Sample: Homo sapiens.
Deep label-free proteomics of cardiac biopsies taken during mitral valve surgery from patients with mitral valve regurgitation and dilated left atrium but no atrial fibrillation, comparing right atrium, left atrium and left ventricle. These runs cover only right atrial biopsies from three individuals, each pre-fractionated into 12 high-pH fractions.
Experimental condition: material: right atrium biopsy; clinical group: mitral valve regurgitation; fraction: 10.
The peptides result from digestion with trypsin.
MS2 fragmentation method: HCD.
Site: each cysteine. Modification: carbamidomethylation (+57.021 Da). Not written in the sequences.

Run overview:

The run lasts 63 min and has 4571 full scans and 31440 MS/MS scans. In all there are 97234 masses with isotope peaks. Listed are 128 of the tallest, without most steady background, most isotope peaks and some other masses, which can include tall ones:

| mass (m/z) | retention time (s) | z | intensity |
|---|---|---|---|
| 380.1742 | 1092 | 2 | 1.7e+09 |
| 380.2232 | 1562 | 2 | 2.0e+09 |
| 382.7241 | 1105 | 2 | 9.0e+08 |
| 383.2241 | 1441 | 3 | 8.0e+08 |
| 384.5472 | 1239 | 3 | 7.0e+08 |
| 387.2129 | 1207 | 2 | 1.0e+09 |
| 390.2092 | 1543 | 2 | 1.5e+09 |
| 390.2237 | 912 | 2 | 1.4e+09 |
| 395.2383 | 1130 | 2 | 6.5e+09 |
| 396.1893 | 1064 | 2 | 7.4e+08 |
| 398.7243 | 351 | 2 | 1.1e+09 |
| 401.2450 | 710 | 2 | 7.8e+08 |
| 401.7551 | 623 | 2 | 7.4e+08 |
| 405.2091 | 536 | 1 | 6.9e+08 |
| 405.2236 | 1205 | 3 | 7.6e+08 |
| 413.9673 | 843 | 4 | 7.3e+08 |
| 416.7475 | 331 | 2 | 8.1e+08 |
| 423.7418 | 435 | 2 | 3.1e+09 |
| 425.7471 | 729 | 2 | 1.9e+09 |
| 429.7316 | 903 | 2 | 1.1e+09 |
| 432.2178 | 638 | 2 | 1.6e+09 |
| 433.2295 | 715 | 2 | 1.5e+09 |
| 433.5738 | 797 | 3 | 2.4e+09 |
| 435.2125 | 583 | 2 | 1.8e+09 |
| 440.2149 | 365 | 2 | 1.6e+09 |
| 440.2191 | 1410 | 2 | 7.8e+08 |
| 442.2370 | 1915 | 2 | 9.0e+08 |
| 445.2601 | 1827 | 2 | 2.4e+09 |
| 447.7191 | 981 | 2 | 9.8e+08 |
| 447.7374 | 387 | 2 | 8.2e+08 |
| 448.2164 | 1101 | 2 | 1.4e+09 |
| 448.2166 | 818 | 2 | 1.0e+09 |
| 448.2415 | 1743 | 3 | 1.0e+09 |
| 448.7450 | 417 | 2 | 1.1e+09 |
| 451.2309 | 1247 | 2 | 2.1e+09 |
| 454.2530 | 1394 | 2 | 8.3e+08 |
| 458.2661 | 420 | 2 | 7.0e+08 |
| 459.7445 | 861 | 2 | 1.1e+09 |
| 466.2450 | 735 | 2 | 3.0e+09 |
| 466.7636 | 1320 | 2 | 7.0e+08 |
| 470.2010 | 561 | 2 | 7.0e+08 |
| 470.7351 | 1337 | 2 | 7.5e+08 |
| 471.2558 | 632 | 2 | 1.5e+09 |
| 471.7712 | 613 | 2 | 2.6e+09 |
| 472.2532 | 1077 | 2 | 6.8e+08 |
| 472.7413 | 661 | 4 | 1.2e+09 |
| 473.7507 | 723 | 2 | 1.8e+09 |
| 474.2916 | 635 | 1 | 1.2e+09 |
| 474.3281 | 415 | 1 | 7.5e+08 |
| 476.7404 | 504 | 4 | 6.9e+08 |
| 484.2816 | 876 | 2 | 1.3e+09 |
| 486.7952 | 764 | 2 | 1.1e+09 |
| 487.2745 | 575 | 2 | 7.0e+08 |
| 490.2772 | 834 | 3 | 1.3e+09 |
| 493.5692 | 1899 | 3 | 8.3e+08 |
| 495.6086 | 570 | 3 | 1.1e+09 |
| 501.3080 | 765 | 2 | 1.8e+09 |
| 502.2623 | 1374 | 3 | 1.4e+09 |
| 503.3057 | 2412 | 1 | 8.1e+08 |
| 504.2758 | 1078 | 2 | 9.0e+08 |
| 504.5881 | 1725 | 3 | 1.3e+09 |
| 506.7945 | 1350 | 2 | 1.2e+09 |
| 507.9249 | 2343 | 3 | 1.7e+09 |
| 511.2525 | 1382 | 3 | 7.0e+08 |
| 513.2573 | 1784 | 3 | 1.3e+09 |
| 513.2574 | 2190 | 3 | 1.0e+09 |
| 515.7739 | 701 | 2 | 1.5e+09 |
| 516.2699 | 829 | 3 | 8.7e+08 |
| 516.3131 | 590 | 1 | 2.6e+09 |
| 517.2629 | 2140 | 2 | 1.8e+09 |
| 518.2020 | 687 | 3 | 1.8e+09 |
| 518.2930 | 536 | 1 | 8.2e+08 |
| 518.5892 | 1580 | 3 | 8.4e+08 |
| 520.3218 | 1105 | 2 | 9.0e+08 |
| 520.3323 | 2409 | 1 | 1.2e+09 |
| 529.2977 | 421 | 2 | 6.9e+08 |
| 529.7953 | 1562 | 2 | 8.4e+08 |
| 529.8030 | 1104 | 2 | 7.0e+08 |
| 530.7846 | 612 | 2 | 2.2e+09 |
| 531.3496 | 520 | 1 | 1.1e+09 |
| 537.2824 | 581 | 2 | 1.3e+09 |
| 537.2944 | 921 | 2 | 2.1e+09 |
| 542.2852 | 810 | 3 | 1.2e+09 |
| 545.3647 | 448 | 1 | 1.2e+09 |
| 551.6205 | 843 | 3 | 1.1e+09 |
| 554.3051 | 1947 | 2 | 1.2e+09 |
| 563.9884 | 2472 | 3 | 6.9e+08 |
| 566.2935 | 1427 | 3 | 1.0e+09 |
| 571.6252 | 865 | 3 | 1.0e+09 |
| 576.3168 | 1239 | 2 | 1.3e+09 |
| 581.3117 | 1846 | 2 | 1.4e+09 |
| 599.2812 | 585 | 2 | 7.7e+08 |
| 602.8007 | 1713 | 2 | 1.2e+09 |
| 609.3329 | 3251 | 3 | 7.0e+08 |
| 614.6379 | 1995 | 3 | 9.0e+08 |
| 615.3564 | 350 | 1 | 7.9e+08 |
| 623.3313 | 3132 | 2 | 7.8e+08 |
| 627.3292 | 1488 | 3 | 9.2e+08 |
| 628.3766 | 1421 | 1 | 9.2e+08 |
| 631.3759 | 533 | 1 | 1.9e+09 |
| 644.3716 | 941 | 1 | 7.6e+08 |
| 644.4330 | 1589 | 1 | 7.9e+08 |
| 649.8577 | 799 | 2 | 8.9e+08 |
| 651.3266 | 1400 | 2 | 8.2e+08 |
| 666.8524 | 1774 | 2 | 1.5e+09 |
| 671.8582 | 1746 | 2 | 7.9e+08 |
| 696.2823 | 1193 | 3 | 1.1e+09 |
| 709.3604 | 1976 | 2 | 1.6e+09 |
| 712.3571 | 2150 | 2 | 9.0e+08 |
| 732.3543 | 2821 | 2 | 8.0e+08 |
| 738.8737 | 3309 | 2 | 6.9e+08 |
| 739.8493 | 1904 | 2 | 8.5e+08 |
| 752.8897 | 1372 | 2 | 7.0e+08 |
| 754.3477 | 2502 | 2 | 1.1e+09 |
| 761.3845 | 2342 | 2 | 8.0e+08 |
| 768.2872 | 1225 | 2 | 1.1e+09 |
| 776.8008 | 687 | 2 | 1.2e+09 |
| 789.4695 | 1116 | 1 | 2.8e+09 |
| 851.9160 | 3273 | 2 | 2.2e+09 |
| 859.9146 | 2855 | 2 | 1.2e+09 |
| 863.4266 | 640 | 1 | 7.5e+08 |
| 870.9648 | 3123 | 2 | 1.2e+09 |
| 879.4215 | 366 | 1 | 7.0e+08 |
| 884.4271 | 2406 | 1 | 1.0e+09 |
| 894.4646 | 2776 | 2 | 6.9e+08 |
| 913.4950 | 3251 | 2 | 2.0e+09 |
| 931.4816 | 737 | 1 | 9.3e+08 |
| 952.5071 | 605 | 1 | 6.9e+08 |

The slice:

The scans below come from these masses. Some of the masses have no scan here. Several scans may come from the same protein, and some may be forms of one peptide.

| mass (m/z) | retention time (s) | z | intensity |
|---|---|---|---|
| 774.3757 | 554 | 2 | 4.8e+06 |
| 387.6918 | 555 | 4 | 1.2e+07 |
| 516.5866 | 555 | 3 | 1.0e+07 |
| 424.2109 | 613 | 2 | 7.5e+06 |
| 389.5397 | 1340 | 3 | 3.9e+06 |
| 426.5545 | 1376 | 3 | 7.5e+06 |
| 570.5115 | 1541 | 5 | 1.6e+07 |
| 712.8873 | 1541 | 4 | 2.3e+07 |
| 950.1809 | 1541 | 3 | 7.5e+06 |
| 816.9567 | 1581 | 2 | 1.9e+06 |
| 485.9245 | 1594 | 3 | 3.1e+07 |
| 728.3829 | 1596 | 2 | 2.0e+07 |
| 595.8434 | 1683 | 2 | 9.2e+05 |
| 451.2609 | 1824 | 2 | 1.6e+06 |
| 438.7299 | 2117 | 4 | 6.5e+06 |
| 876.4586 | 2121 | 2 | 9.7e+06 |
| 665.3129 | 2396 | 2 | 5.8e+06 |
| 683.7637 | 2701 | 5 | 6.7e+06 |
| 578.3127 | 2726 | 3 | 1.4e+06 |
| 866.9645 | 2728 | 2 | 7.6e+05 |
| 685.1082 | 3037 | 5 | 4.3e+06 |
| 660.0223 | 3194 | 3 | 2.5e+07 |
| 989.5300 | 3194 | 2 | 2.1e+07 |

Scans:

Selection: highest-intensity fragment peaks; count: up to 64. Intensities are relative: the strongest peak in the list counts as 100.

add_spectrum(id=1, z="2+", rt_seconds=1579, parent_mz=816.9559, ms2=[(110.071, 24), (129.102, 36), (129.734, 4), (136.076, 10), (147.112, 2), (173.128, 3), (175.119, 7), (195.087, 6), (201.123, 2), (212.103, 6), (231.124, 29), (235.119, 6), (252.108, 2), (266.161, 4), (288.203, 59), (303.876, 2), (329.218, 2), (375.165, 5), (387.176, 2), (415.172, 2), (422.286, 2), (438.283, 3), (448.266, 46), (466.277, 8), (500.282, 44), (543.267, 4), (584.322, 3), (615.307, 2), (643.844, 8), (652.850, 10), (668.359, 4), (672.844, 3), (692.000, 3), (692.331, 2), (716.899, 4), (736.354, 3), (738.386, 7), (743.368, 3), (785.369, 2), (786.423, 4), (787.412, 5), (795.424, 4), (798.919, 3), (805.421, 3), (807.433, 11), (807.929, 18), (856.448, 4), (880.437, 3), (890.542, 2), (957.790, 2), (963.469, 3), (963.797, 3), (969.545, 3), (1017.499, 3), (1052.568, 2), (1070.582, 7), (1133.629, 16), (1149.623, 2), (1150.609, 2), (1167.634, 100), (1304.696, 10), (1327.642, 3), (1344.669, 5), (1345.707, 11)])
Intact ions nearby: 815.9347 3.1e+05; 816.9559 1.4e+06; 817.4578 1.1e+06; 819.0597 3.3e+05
Likeliest peptide: TVKHPTLLQDPDLR, near certain, 99%
Ions assigned:
1167.634,y10
288.203,y2
448.266,b4-H2O
500.282,y4
110.071,immonium H
1133.629,b10
1345.707,b12
652.850,y11(2+)
1304.696,y11
643.844,y11-H2O(2+)
466.277,b4
1070.582,y9
175.119,y1
235.119,internal HP
716.899,y12(2+)
266.161,internal KH
668.359,internal PTLLQD
856.448,y7
584.322,y10(2+)
743.368,y6
173.128,a2
438.283,a4
201.123,b2
1052.568,y9-H2O
615.307,y5
1150.609,y10-NH3
890.542,b8
1149.623,y10-H2O
329.218,b3

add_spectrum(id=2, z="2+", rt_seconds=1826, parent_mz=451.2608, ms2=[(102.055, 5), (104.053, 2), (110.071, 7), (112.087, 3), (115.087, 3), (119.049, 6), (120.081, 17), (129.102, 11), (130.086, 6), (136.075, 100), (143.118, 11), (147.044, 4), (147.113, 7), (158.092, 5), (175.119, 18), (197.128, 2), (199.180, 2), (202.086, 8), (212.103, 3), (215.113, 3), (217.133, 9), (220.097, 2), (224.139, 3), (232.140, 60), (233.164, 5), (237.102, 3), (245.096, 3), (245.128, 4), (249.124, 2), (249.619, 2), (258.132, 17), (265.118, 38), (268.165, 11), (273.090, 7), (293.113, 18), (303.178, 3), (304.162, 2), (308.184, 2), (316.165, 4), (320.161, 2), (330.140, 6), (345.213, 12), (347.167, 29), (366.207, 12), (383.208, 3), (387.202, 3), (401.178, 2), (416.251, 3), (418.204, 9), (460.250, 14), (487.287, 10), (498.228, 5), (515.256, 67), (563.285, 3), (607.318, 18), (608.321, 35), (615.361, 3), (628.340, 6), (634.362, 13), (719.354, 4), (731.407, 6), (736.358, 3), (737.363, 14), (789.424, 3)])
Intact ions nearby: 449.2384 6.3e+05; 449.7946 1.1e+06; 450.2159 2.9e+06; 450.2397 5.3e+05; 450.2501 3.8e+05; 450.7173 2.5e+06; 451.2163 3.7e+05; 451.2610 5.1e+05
Likeliest peptide: GIPFAAPTK, near certain, 99%
Ions assigned:
120.081,immonium F
366.207,y7(2+)
345.213,y3
129.102,y1-H2O
268.165,b3
143.118,a2
487.287,y5
147.113,y1
130.086,y1-NH3
731.407,y7
416.251,y4

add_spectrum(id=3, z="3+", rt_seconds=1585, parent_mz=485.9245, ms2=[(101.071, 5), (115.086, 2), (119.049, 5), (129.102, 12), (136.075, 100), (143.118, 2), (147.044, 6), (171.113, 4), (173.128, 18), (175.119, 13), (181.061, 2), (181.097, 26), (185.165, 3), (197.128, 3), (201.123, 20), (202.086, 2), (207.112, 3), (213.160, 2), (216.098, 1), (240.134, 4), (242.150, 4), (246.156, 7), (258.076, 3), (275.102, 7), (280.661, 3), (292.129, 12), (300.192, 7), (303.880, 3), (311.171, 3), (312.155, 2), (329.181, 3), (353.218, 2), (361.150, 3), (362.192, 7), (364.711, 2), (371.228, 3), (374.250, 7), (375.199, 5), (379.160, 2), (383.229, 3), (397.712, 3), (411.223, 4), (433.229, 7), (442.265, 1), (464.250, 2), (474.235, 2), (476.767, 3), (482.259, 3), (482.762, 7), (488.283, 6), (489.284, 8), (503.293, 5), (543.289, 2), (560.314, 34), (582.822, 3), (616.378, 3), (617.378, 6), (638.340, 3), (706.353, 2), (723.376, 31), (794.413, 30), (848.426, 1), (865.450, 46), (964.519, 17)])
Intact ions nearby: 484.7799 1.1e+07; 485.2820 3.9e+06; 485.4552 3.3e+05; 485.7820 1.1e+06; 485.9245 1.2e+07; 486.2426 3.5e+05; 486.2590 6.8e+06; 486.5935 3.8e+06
Likeliest peptide: YQSLVAAYGEAKR, near certain, 99%
Ions assigned:
136.075,immonium Y
865.450,y8
560.314,y5
723.376,y6
794.413,y7
201.123,internal SL
173.128,internal SL-CO
964.519,y9
175.119,y1
292.129,b2
374.250,y3
433.229,y8(2+)
300.192,internal SLV
362.192,y6(2+)
275.102,b2-NH3
482.762,y9(2+)
101.071,immonium Q
503.293,y4
171.113,internal VA
242.150,internal VAA
185.165,internal LV-CO
361.150,b3-H2O
397.712,y7(2+)
311.171,internal QSL-H2O
582.822,y11(2+)
638.340,y12-NH3(2+)
329.181,internal QSL
280.661,y5(2+)
371.228,internal SLVA
379.160,b3
143.118,internal VA-CO
706.353,y6-NH3
213.160,internal LV
474.235,b4-H2O
543.289,y5-NH3
848.426,y8-NH3
216.098,internal QS

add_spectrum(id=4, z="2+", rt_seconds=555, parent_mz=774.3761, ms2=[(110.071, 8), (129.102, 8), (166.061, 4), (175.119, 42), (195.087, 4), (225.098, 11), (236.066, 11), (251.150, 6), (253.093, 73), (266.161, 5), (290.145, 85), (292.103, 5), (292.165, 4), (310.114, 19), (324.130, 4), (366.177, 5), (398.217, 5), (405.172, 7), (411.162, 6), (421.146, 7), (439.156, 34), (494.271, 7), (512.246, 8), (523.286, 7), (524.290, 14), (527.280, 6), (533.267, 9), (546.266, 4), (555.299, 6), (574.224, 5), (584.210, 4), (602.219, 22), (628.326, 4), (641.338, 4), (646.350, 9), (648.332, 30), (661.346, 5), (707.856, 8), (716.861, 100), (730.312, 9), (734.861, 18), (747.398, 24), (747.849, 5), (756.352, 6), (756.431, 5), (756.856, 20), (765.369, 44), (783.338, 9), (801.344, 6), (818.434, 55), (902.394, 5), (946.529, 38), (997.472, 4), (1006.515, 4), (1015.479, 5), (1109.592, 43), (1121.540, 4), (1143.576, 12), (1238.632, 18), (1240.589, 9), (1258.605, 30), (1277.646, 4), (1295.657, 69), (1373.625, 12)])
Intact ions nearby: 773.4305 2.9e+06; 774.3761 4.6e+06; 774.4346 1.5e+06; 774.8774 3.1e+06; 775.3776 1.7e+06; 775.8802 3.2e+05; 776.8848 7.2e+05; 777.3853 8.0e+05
Likeliest peptide: DHGEYKATLKDDR, near certain, 99%
Ions assigned:
716.861,y12(2+)
290.145,y2
253.093,b2
1295.657,y11
818.434,y7
765.369,precursor-H2O(2+)
1109.592,y9
175.119,y1
946.529,y8
439.156,b4
648.332,y11(2+)
1258.605,b11
747.398,y6
602.219,b5
310.114,b3
1238.632,y10
1373.625,b12
1143.576,b10
225.098,a2
730.312,b6
783.338,b7-H2O
533.267,y4
646.350,y5
1240.589,b11-H2O
110.071,immonium H
707.856,y12-H2O(2+)
405.172,y3
421.146,b4-H2O
411.162,a4
801.344,b7
555.299,y9(2+)
574.224,a5
1015.479,b9
902.394,b8
292.103,b3-H2O
997.472,b9-H2O
324.130,internal HGE
584.210,b5-H2O
1277.646,y11-H2O
195.087,internal HG
292.165,internal YK

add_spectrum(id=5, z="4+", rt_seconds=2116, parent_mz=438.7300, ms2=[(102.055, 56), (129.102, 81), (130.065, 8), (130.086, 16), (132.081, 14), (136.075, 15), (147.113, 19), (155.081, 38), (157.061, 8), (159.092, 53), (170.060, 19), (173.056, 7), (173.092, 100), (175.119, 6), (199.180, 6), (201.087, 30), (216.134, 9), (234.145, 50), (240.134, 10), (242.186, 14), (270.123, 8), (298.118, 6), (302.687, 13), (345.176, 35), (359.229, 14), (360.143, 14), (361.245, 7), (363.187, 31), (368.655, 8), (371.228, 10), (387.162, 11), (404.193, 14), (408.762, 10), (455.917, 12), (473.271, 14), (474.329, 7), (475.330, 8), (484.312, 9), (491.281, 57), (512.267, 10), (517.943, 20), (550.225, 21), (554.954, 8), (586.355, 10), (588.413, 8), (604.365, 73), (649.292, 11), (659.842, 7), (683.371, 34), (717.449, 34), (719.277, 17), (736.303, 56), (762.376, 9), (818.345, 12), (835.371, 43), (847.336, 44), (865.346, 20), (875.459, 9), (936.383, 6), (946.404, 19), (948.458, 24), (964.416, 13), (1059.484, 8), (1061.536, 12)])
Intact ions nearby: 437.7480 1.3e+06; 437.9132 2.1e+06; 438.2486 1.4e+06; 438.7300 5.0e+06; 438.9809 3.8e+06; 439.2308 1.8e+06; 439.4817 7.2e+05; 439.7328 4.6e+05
Likeliest peptide: AEWYRDDVLLKESK, near certain, 99%
Ions assigned:
173.092,a2
129.102,y1-H2O
604.365,y5
491.281,y4
102.055,immonium E
159.092,immonium W
234.145,y2
345.176,y3-H2O
683.371,y11(2+)
717.449,y6
363.187,y3
201.087,b2
550.225,b4
517.943,y12(3+)
147.113,y1
130.086,y1-NH3
136.075,immonium Y
242.186,internal LK
473.271,y4-H2O
359.229,y6(2+)
302.687,y5(2+)
455.917,y11(3+)
387.162,b3
371.228,internal LKE
408.762,y7(2+)
586.355,y5-H2O
216.134,y2-H2O
484.312,internal LLKE
936.383,b7

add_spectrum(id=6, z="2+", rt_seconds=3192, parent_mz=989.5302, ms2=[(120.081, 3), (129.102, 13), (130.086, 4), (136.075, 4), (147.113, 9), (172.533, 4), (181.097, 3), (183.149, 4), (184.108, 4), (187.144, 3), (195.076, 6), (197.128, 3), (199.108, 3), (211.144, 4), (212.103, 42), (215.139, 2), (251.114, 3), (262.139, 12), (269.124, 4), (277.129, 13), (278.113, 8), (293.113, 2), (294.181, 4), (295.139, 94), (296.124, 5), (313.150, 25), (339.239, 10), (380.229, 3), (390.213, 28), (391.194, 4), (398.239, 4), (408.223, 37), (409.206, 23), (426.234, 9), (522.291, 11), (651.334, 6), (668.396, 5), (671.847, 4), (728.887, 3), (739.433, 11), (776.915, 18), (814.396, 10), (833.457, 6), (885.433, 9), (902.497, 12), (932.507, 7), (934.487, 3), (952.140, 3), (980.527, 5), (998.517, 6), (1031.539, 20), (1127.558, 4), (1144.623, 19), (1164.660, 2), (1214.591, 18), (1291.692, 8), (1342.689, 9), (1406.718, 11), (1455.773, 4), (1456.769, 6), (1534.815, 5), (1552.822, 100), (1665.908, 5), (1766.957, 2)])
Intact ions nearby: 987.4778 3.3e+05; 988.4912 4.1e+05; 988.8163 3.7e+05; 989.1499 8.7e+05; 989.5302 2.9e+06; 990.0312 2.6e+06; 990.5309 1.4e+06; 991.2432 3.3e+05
Likeliest peptide: NPTIPLKSELAYEIFDK, near certain, 99%
Ions assigned:
1552.822,y13
295.139,b3-H2O
212.103,b2
408.223,b4-H2O
313.150,b3
409.206,y3
776.915,y13(2+)
1214.591,y10
129.102,y1-H2O
262.139,y2
522.291,y4
814.396,y6
339.239,internal PLK
147.113,y1
426.234,b4
885.433,y7
1342.689,y11
932.507,y16(2+)
998.517,y8
195.076,b2-NH3
833.457,y14(2+)
1456.769,b13
651.334,y5
668.396,internal PLKSEL
296.124,b3-NH3
1665.908,y14
1534.815,y13-H2O
391.194,y3-H2O
671.847,y11(2+)
1455.773,y12
398.239,a4
130.086,y1-NH3
184.108,a2
211.144,internal IP
1127.558,y9
136.075,immonium Y
183.149,internal IP-CO
187.144,internal TI-CO
181.097,internal PT-H2O
120.081,immonium F
728.887,b13(2+)
197.128,internal TI-H2O
199.108,internal PT
1766.957,y15
293.113,internal YE
215.139,internal TI
1164.660,b11

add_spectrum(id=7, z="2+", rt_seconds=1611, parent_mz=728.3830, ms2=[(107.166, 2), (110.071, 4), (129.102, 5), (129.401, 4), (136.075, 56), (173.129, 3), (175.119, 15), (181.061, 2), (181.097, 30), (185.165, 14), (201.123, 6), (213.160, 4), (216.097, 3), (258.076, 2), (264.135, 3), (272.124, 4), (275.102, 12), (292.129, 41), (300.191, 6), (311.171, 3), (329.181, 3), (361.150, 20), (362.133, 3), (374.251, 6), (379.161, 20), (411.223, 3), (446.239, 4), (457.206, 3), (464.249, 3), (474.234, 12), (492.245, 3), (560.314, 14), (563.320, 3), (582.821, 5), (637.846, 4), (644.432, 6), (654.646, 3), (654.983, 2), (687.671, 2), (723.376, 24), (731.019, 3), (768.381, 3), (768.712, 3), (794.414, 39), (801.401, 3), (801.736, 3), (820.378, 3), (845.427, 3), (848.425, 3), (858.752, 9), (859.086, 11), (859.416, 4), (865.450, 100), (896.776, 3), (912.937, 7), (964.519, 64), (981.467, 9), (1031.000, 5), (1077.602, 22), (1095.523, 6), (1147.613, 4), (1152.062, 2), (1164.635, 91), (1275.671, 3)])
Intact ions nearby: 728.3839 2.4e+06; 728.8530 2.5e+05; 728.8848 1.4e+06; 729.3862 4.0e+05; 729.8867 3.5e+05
Same neutral mass as scan 3, in a different charge state and at about the same time. Recurring here: that scan's y1, y3, y5, y6, y7, y8, y9 and y11(2+).
Likeliest peptide: YQSLVAAYGEAKR, near certain, 99%
Ions assigned:
865.450,y8
1164.635,y11
964.519,y9
136.075,immonium Y
292.129,b2
794.414,y7
723.376,y6
1077.602,y10
361.150,b3-H2O
379.161,b3
175.119,y1
185.165,internal LV-CO
560.314,y5
474.234,b4-H2O
275.102,b2-NH3
374.251,y3
300.191,internal SLV
201.123,internal SL
582.821,y11(2+)
213.160,internal LV
1147.613,y11-NH3
637.846,y12-H2O(2+)
492.245,b4
329.181,internal QSL
848.425,y8-NH3
311.171,internal QSL-H2O
1275.671,y12-NH3
464.249,a4
173.129,internal SL-CO
362.133,b3-NH3
216.097,internal QS
264.135,a2

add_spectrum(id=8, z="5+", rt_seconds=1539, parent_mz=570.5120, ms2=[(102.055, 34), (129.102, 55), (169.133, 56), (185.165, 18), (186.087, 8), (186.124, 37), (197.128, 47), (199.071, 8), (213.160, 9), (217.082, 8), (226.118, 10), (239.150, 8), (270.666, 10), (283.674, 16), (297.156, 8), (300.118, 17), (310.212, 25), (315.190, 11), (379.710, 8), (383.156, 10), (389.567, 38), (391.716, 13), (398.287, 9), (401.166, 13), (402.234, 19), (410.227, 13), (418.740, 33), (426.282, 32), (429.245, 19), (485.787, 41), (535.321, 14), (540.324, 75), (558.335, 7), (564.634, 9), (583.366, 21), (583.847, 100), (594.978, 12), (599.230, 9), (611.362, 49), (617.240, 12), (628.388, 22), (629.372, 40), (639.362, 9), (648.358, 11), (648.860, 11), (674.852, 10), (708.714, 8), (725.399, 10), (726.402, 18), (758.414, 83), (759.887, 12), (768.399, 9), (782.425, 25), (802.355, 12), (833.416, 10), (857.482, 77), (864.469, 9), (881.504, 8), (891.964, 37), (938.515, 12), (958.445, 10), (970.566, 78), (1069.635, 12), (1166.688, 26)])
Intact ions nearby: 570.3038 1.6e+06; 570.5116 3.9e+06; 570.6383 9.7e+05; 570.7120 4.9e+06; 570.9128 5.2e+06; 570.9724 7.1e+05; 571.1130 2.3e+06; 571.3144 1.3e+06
Likeliest peptide: VRAVNANGVGKPSDTSEPVLVEARPGTK, near certain, 99%
Ions assigned:
583.847,y11(2+)
758.414,y7
970.566,y9
857.482,y8
540.324,b5
169.133,internal PV-CO
129.102,y1-H2O
611.362,b6
197.128,internal PV
485.787,y9(2+)
629.372,y6
389.567,y11(3+)
186.124,internal GK
891.964,y17(2+)
102.055,immonium E
426.282,b4
1166.688,y11
310.212,internal PVL
782.425,b8
583.366,a6
429.245,y8(2+)
402.234,y4
185.165,internal VL-CO
300.118,internal PSD
535.321,y10(2+)
401.166,internal PSDT
391.716,b8(2+)
1069.635,y10
594.978,y17(3+)
938.515,b10
617.240,internal PSDTSE
315.190,y6(2+)
674.852,b14-NH3(2+)
833.416,b17-NH3(2+)
725.399,b7
270.666,b5(2+)
768.399,b16-H2O(2+)
639.362,y12-H2O(2+)
864.469,b9-NH3
213.160,internal VL
398.287,a4
217.082,internal DT
239.150,b2-NH3
199.071,internal DT-H2O
186.087,internal NA
379.710,y7(2+)
708.714,y21(3+)
558.335,y5

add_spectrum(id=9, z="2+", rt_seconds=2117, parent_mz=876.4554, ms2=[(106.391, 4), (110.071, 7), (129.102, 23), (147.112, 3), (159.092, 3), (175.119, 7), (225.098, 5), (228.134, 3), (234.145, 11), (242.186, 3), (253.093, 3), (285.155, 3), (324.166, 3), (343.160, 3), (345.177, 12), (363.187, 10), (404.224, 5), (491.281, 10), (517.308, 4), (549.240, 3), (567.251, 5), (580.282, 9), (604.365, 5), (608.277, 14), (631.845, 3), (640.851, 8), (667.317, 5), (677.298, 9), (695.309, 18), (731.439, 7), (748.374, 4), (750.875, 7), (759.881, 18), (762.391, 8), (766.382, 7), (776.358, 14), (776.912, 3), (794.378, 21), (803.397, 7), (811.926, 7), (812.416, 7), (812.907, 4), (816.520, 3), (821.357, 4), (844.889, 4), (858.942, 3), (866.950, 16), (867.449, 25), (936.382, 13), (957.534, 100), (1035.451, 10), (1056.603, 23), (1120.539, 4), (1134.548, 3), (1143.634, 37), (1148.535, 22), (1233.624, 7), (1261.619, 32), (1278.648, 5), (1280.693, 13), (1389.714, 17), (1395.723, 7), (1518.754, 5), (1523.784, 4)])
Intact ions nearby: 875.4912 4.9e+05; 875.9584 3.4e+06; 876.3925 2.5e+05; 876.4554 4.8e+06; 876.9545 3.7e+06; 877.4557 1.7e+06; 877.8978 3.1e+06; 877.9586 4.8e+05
Same neutral mass as scan 5, in a different charge state and at about the same time. The peaks in common include that scan's b7, y1, y2, y3, y4 and y5.
Likeliest peptide: AEWYRDDVLLKESK, near certain, 99%
Ions assigned:
1261.619,b10
867.449,precursor-H2O(2+)
129.102,y1-H2O
1148.535,b9
759.881,b12(2+)
1389.714,b11
936.382,b7
345.177,y3-H2O
234.145,y2
363.187,y3
1035.451,b8
491.281,y4
750.875,b12-H2O(2+)
803.397,b13(2+)
1233.624,a10
604.365,y5
1518.754,b12
821.357,b6
1120.539,a9
816.520,y7
147.112,y1
159.092,immonium W

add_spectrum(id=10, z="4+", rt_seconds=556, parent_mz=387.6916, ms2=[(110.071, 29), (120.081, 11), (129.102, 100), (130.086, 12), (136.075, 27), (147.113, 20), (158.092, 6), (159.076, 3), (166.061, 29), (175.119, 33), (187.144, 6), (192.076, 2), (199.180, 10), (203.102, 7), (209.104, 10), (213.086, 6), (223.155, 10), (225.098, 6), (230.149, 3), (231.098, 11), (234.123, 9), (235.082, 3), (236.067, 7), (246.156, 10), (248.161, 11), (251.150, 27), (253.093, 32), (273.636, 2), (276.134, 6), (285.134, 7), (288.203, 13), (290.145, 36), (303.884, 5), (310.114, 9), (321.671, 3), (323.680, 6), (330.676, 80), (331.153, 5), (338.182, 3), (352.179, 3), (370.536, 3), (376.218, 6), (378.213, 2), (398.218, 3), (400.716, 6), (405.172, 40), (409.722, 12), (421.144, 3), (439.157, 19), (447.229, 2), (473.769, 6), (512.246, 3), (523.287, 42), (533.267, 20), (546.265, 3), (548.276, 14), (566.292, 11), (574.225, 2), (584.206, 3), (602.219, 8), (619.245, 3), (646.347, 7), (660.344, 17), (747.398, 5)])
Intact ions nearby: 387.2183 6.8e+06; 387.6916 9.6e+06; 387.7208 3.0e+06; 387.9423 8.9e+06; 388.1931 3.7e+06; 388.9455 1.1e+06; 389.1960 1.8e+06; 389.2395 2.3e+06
Same neutral mass as scan 4, at another charge and at about the same time. Recurring here: that scan's b4, b5, y1, y2, y3, y4, y5 and y6.
Likeliest peptide: DHGEYKATLKDDR, near certain, 99%
Ions assigned:
405.172,y3
290.145,y2
175.119,y1
253.093,b2
110.071,immonium H
136.075,immonium Y
533.267,y4
439.157,b4
409.722,y7(2+)
310.114,b3
602.219,b5
646.347,y5
400.716,y7-H2O(2+)
158.092,y1-NH3
225.098,a2
323.680,y5(2+)
473.769,y8(2+)
747.398,y6
235.082,b2-H2O
370.536,y9(3+)
421.144,b4-H2O
584.206,b5-H2O
574.225,a5

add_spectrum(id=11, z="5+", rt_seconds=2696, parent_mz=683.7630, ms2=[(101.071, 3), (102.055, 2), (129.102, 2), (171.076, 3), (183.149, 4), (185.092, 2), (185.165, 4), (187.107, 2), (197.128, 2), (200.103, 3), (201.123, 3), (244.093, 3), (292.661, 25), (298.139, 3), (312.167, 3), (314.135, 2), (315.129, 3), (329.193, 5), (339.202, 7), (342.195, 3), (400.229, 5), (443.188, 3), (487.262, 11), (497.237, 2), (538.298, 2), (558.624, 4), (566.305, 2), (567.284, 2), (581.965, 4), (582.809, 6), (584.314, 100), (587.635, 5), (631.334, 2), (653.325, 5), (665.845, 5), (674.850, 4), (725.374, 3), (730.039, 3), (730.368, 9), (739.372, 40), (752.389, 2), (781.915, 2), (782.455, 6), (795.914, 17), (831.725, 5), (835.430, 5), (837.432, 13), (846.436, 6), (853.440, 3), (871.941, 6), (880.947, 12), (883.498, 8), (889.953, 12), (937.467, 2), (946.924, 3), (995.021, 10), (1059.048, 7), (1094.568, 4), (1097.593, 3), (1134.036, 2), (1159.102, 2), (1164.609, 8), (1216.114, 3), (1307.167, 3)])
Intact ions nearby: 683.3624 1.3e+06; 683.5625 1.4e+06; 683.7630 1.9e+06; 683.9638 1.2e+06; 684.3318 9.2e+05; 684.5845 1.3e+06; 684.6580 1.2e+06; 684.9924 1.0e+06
Likeliest peptide: VLSANRHGLSEPSEITSPIQAQDVTVVPSAPGR picked at isotope +2, near certain, 98%
Ions assigned:
584.314,y6
739.372,b14(2+)
292.661,y6(2+)
795.914,b15(2+)
837.432,b16-H2O(2+)
880.947,b17-H2O(2+)
889.953,b17(2+)
487.262,y5
995.021,b19(2+)
730.368,b14-H2O(2+)
1164.609,b11
883.498,y9
1059.048,b20(2+)
339.202,internal PIQ
582.809,b11(2+)
846.436,b16(2+)
782.455,y8
329.193,y3
665.845,b13-H2O(2+)
400.229,y4
653.325,internal PIQAQD
185.165,a2
674.850,b13(2+)
1094.568,b21(2+)
312.167,y3-NH3
101.071,immonium Q
1307.167,b25-H2O(2+)
315.129,internal AQD
201.123,internal LS
1216.114,b23(2+)
443.188,internal QAQD
200.103,internal QA
244.093,internal QD
1097.593,y11
342.195,y7(2+)
538.298,internal PIQAQ
185.092,internal PS
314.135,internal SEP
631.334,b12(2+)
566.305,y6-H2O
567.284,y6-NH3
102.055,immonium E
197.128,internal VP

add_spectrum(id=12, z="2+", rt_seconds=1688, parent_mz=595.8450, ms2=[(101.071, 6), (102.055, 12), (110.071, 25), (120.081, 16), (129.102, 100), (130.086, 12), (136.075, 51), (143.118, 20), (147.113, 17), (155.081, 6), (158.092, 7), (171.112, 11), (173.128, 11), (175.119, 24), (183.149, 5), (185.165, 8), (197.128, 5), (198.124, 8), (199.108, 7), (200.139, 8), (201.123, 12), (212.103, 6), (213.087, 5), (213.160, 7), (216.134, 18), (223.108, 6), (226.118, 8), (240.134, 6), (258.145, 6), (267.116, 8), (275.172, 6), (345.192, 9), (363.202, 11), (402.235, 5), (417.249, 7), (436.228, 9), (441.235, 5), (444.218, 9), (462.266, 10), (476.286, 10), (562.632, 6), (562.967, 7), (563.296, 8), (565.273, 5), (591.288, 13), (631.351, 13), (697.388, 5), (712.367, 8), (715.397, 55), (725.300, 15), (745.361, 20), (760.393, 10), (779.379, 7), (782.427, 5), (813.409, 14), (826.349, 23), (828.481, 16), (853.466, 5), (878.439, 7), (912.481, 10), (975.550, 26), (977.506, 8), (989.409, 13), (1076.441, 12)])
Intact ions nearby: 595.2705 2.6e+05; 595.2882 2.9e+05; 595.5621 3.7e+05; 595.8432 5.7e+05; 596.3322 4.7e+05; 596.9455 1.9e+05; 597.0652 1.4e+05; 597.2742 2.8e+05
Likeliest peptide: SKFLPTLEQK, near certain, 99%
Ions assigned:
129.102,y1-H2O
715.397,y6
975.550,y8
216.134,b2
147.113,y1
828.481,y7
120.081,immonium F
102.055,immonium E
130.086,y1-NH3
363.202,b3
476.286,b4
345.192,b3-H2O
198.124,b2-H2O
199.108,b2-NH3
101.071,immonium Q
275.172,y2
258.145,y2-NH3
441.235,internal PTLE
697.388,y6-H2O
Apparently also in the isolation window: LSYTCEGGFR, 2+, precursor 595.27. Ions: y1 175.119, b2 201.123, y4 436.228, y5 565.273, y6 725.300, y7 826.349, y8 989.409, y9 1076.441

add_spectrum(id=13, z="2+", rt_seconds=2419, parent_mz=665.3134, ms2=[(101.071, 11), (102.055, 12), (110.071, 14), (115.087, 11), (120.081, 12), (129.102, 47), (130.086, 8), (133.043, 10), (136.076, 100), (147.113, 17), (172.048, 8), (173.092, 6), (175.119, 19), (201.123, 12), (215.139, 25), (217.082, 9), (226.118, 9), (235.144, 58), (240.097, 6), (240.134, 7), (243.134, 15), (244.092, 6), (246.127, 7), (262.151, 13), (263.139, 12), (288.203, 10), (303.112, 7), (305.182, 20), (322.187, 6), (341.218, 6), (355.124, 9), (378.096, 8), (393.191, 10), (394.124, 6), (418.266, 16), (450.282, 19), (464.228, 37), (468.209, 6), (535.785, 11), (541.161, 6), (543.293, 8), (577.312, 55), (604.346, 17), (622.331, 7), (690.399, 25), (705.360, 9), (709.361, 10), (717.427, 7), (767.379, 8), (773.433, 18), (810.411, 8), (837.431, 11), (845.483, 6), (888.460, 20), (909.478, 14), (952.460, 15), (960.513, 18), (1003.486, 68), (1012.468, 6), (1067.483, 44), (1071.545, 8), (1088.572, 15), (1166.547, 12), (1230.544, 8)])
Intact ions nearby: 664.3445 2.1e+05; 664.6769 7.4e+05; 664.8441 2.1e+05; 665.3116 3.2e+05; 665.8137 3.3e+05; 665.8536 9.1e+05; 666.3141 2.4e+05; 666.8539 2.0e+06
Likeliest peptide: VYDDM[+15.9949]ILAMSR, near certain, 99%
Ions assigned:
136.076,immonium Y
1003.486,y9-CH4SO
235.144,a2
577.312,y5
1067.483,y9
464.228,y4
690.399,y6
888.460,y8-CH4SO
175.119,y1
773.433,y7-CH4SO
952.460,y8
262.151,y2
263.139,b2
1166.547,y10-CH4SO
837.431,y7
393.191,y3
1230.544,y10
378.096,internal DDM[+15.9949]
541.161,internal YDDM[+15.9949]
394.124,internal YDD

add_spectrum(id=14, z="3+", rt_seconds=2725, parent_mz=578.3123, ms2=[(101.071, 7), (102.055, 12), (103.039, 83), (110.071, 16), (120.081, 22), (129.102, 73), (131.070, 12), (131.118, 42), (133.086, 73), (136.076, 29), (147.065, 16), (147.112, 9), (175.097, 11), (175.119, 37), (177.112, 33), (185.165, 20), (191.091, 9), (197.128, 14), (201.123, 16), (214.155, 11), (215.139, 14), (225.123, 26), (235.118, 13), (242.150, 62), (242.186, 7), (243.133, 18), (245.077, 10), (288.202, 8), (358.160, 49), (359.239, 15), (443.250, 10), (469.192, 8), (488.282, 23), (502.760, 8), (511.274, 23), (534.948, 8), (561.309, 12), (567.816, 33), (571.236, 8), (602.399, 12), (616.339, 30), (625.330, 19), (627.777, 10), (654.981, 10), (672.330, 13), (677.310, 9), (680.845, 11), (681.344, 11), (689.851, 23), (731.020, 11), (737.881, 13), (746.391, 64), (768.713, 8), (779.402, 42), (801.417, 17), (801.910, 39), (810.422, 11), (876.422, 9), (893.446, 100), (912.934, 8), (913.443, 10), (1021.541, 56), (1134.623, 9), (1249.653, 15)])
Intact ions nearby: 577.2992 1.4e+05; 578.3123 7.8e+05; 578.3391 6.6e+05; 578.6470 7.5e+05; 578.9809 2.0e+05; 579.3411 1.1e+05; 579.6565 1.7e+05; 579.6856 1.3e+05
Likeliest peptide: IQLEDIKNYQEALR, near certain, 99%
Ions assigned:
893.446,y7
746.391,y12(2+)
242.150,b2
1021.541,y8
358.160,internal LED
779.402,y6
801.910,y13-NH3(2+)
175.119,y1
567.816,y9(2+)
616.339,y5
136.076,immonium Y
225.123,b2-NH3
511.274,y8(2+)
689.851,y11(2+)
488.282,y4
625.330,y10(2+)
243.133,internal LE
801.417,y13-H2O(2+)
1249.653,y10
359.239,y3
215.139,internal LE-CO
737.881,y12-NH3(2+)
102.055,immonium E
681.344,y11-NH3(2+)
214.155,a2
680.845,y11-H2O(2+)
810.422,y13(2+)
245.077,internal ED
1134.623,y9
876.422,y7-NH3
502.760,y8-NH3(2+)
288.202,y2
242.186,internal IK
101.071,immonium Q

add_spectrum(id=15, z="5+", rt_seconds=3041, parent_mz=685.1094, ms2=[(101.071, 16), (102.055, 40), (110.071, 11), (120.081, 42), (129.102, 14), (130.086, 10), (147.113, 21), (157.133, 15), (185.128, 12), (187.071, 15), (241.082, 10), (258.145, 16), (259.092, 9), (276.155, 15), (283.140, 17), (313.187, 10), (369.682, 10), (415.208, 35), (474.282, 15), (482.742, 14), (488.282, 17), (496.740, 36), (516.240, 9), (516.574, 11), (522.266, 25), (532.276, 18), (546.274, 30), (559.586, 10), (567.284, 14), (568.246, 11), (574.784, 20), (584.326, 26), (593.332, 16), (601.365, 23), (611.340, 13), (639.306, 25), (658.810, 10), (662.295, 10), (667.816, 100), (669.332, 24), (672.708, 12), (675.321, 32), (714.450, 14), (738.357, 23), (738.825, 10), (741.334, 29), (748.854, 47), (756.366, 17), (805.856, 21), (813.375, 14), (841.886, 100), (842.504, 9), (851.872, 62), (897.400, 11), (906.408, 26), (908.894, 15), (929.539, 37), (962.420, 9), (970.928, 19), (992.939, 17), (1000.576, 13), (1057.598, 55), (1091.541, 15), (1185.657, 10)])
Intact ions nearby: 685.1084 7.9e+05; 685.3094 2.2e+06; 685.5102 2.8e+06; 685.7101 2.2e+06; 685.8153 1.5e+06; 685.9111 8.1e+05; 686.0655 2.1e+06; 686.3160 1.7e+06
Likeliest peptide: unidentified

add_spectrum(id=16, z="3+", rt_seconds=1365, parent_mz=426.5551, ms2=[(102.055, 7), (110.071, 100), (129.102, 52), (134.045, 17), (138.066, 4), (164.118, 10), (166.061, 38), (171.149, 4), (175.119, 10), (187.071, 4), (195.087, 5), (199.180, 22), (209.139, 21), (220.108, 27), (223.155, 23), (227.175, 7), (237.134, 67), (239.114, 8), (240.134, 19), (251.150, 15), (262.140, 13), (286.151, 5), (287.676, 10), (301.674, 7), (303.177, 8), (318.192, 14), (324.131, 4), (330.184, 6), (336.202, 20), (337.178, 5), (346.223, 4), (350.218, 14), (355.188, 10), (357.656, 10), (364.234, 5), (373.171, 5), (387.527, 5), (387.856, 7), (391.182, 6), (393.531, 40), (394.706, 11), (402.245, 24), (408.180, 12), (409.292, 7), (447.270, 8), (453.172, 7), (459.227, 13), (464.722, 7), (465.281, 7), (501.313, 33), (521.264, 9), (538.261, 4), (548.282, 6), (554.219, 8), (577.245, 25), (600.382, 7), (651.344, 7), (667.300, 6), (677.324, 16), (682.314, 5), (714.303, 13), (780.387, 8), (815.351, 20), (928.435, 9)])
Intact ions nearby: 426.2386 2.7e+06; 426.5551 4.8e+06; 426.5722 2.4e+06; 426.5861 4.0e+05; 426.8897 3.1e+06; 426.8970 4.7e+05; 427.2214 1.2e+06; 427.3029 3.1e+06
Likeliest peptide: VHIITHGEEKD, near certain, 99%
Ions assigned:
110.071,immonium H
237.134,b2
393.531,y10(3+)
577.245,y5
209.139,a2
815.351,y7
134.045,y1
350.218,b3
262.140,y2
714.303,y6
408.180,y7(2+)
357.656,y6(2+)
521.264,y9(2+)
928.435,y8
465.281,internal HIIT
464.722,y8(2+)
453.172,internal HGEE
102.055,immonium E
391.182,y3
373.171,y3-H2O
364.234,internal HII
324.131,internal HGE

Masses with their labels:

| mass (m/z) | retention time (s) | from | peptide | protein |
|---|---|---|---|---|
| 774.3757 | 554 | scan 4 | DHGEYKATLKDDR | MYOM2 |
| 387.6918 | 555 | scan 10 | DHGEYKATLKDDR | MYOM2 |
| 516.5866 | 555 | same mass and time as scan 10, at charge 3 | DHGEYKATLKDDR | MYOM2 |
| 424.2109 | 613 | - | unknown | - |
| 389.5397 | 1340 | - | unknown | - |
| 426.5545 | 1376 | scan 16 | VHIITHGEEKD | MYL2 |
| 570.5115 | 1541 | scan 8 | VRAVNANGVGKPSDTSEPVLVEARPGTK | MYOM2 |
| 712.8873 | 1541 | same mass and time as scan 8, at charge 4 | VRAVNANGVGKPSDTSEPVLVEARPGTK | MYOM2 |
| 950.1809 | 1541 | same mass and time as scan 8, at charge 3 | VRAVNANGVGKPSDTSEPVLVEARPGTK | MYOM2 |
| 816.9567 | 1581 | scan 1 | TVKHPTLLQDPDLR | SNX2 |
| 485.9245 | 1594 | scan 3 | YQSLVAAYGEAKR | MYOM2 |
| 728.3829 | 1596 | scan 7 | YQSLVAAYGEAKR | MYOM2 |
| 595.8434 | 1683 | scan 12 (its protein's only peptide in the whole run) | SKFLPTLEQK | NGRN (rests on one peptide) |
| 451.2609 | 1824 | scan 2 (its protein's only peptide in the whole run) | GIPFAAPTK | CEL (rests on one peptide) |
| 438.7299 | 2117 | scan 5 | AEWYRDDVLLKESK | MYOM2 |
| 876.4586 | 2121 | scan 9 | AEWYRDDVLLKESK | MYOM2 |
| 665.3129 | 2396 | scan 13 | VYDDM[+15.9949]ILAMSR | MYOM2 |
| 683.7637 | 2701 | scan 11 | VLSANRHGLSEPSEITSPIQAQDVTVVPSAPGR picked at isotope +2 | MYOM2 |
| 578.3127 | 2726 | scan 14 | IQLEDIKNYQEALR | VPS11 |
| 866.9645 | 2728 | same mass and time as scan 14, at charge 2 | IQLEDIKNYQEALR | VPS11 |
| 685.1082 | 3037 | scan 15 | unknown | - |
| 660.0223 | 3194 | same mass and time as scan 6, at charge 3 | NPTIPLKSELAYEIFDK | MYOM2 |
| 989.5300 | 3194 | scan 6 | NPTIPLKSELAYEIFDK | MYOM2 |

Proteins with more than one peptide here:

- Scans 3, 4, 5, 6, 7, 8, 9, 10, 11 and 13: 7 peptides of Myomesin-2 (MYOM2, P54296). These scans cover residues 89-101, 314-327, 585-617, 887-914, 1013-1029, 1194-1206 and 1219-1229 of its 1465 residues.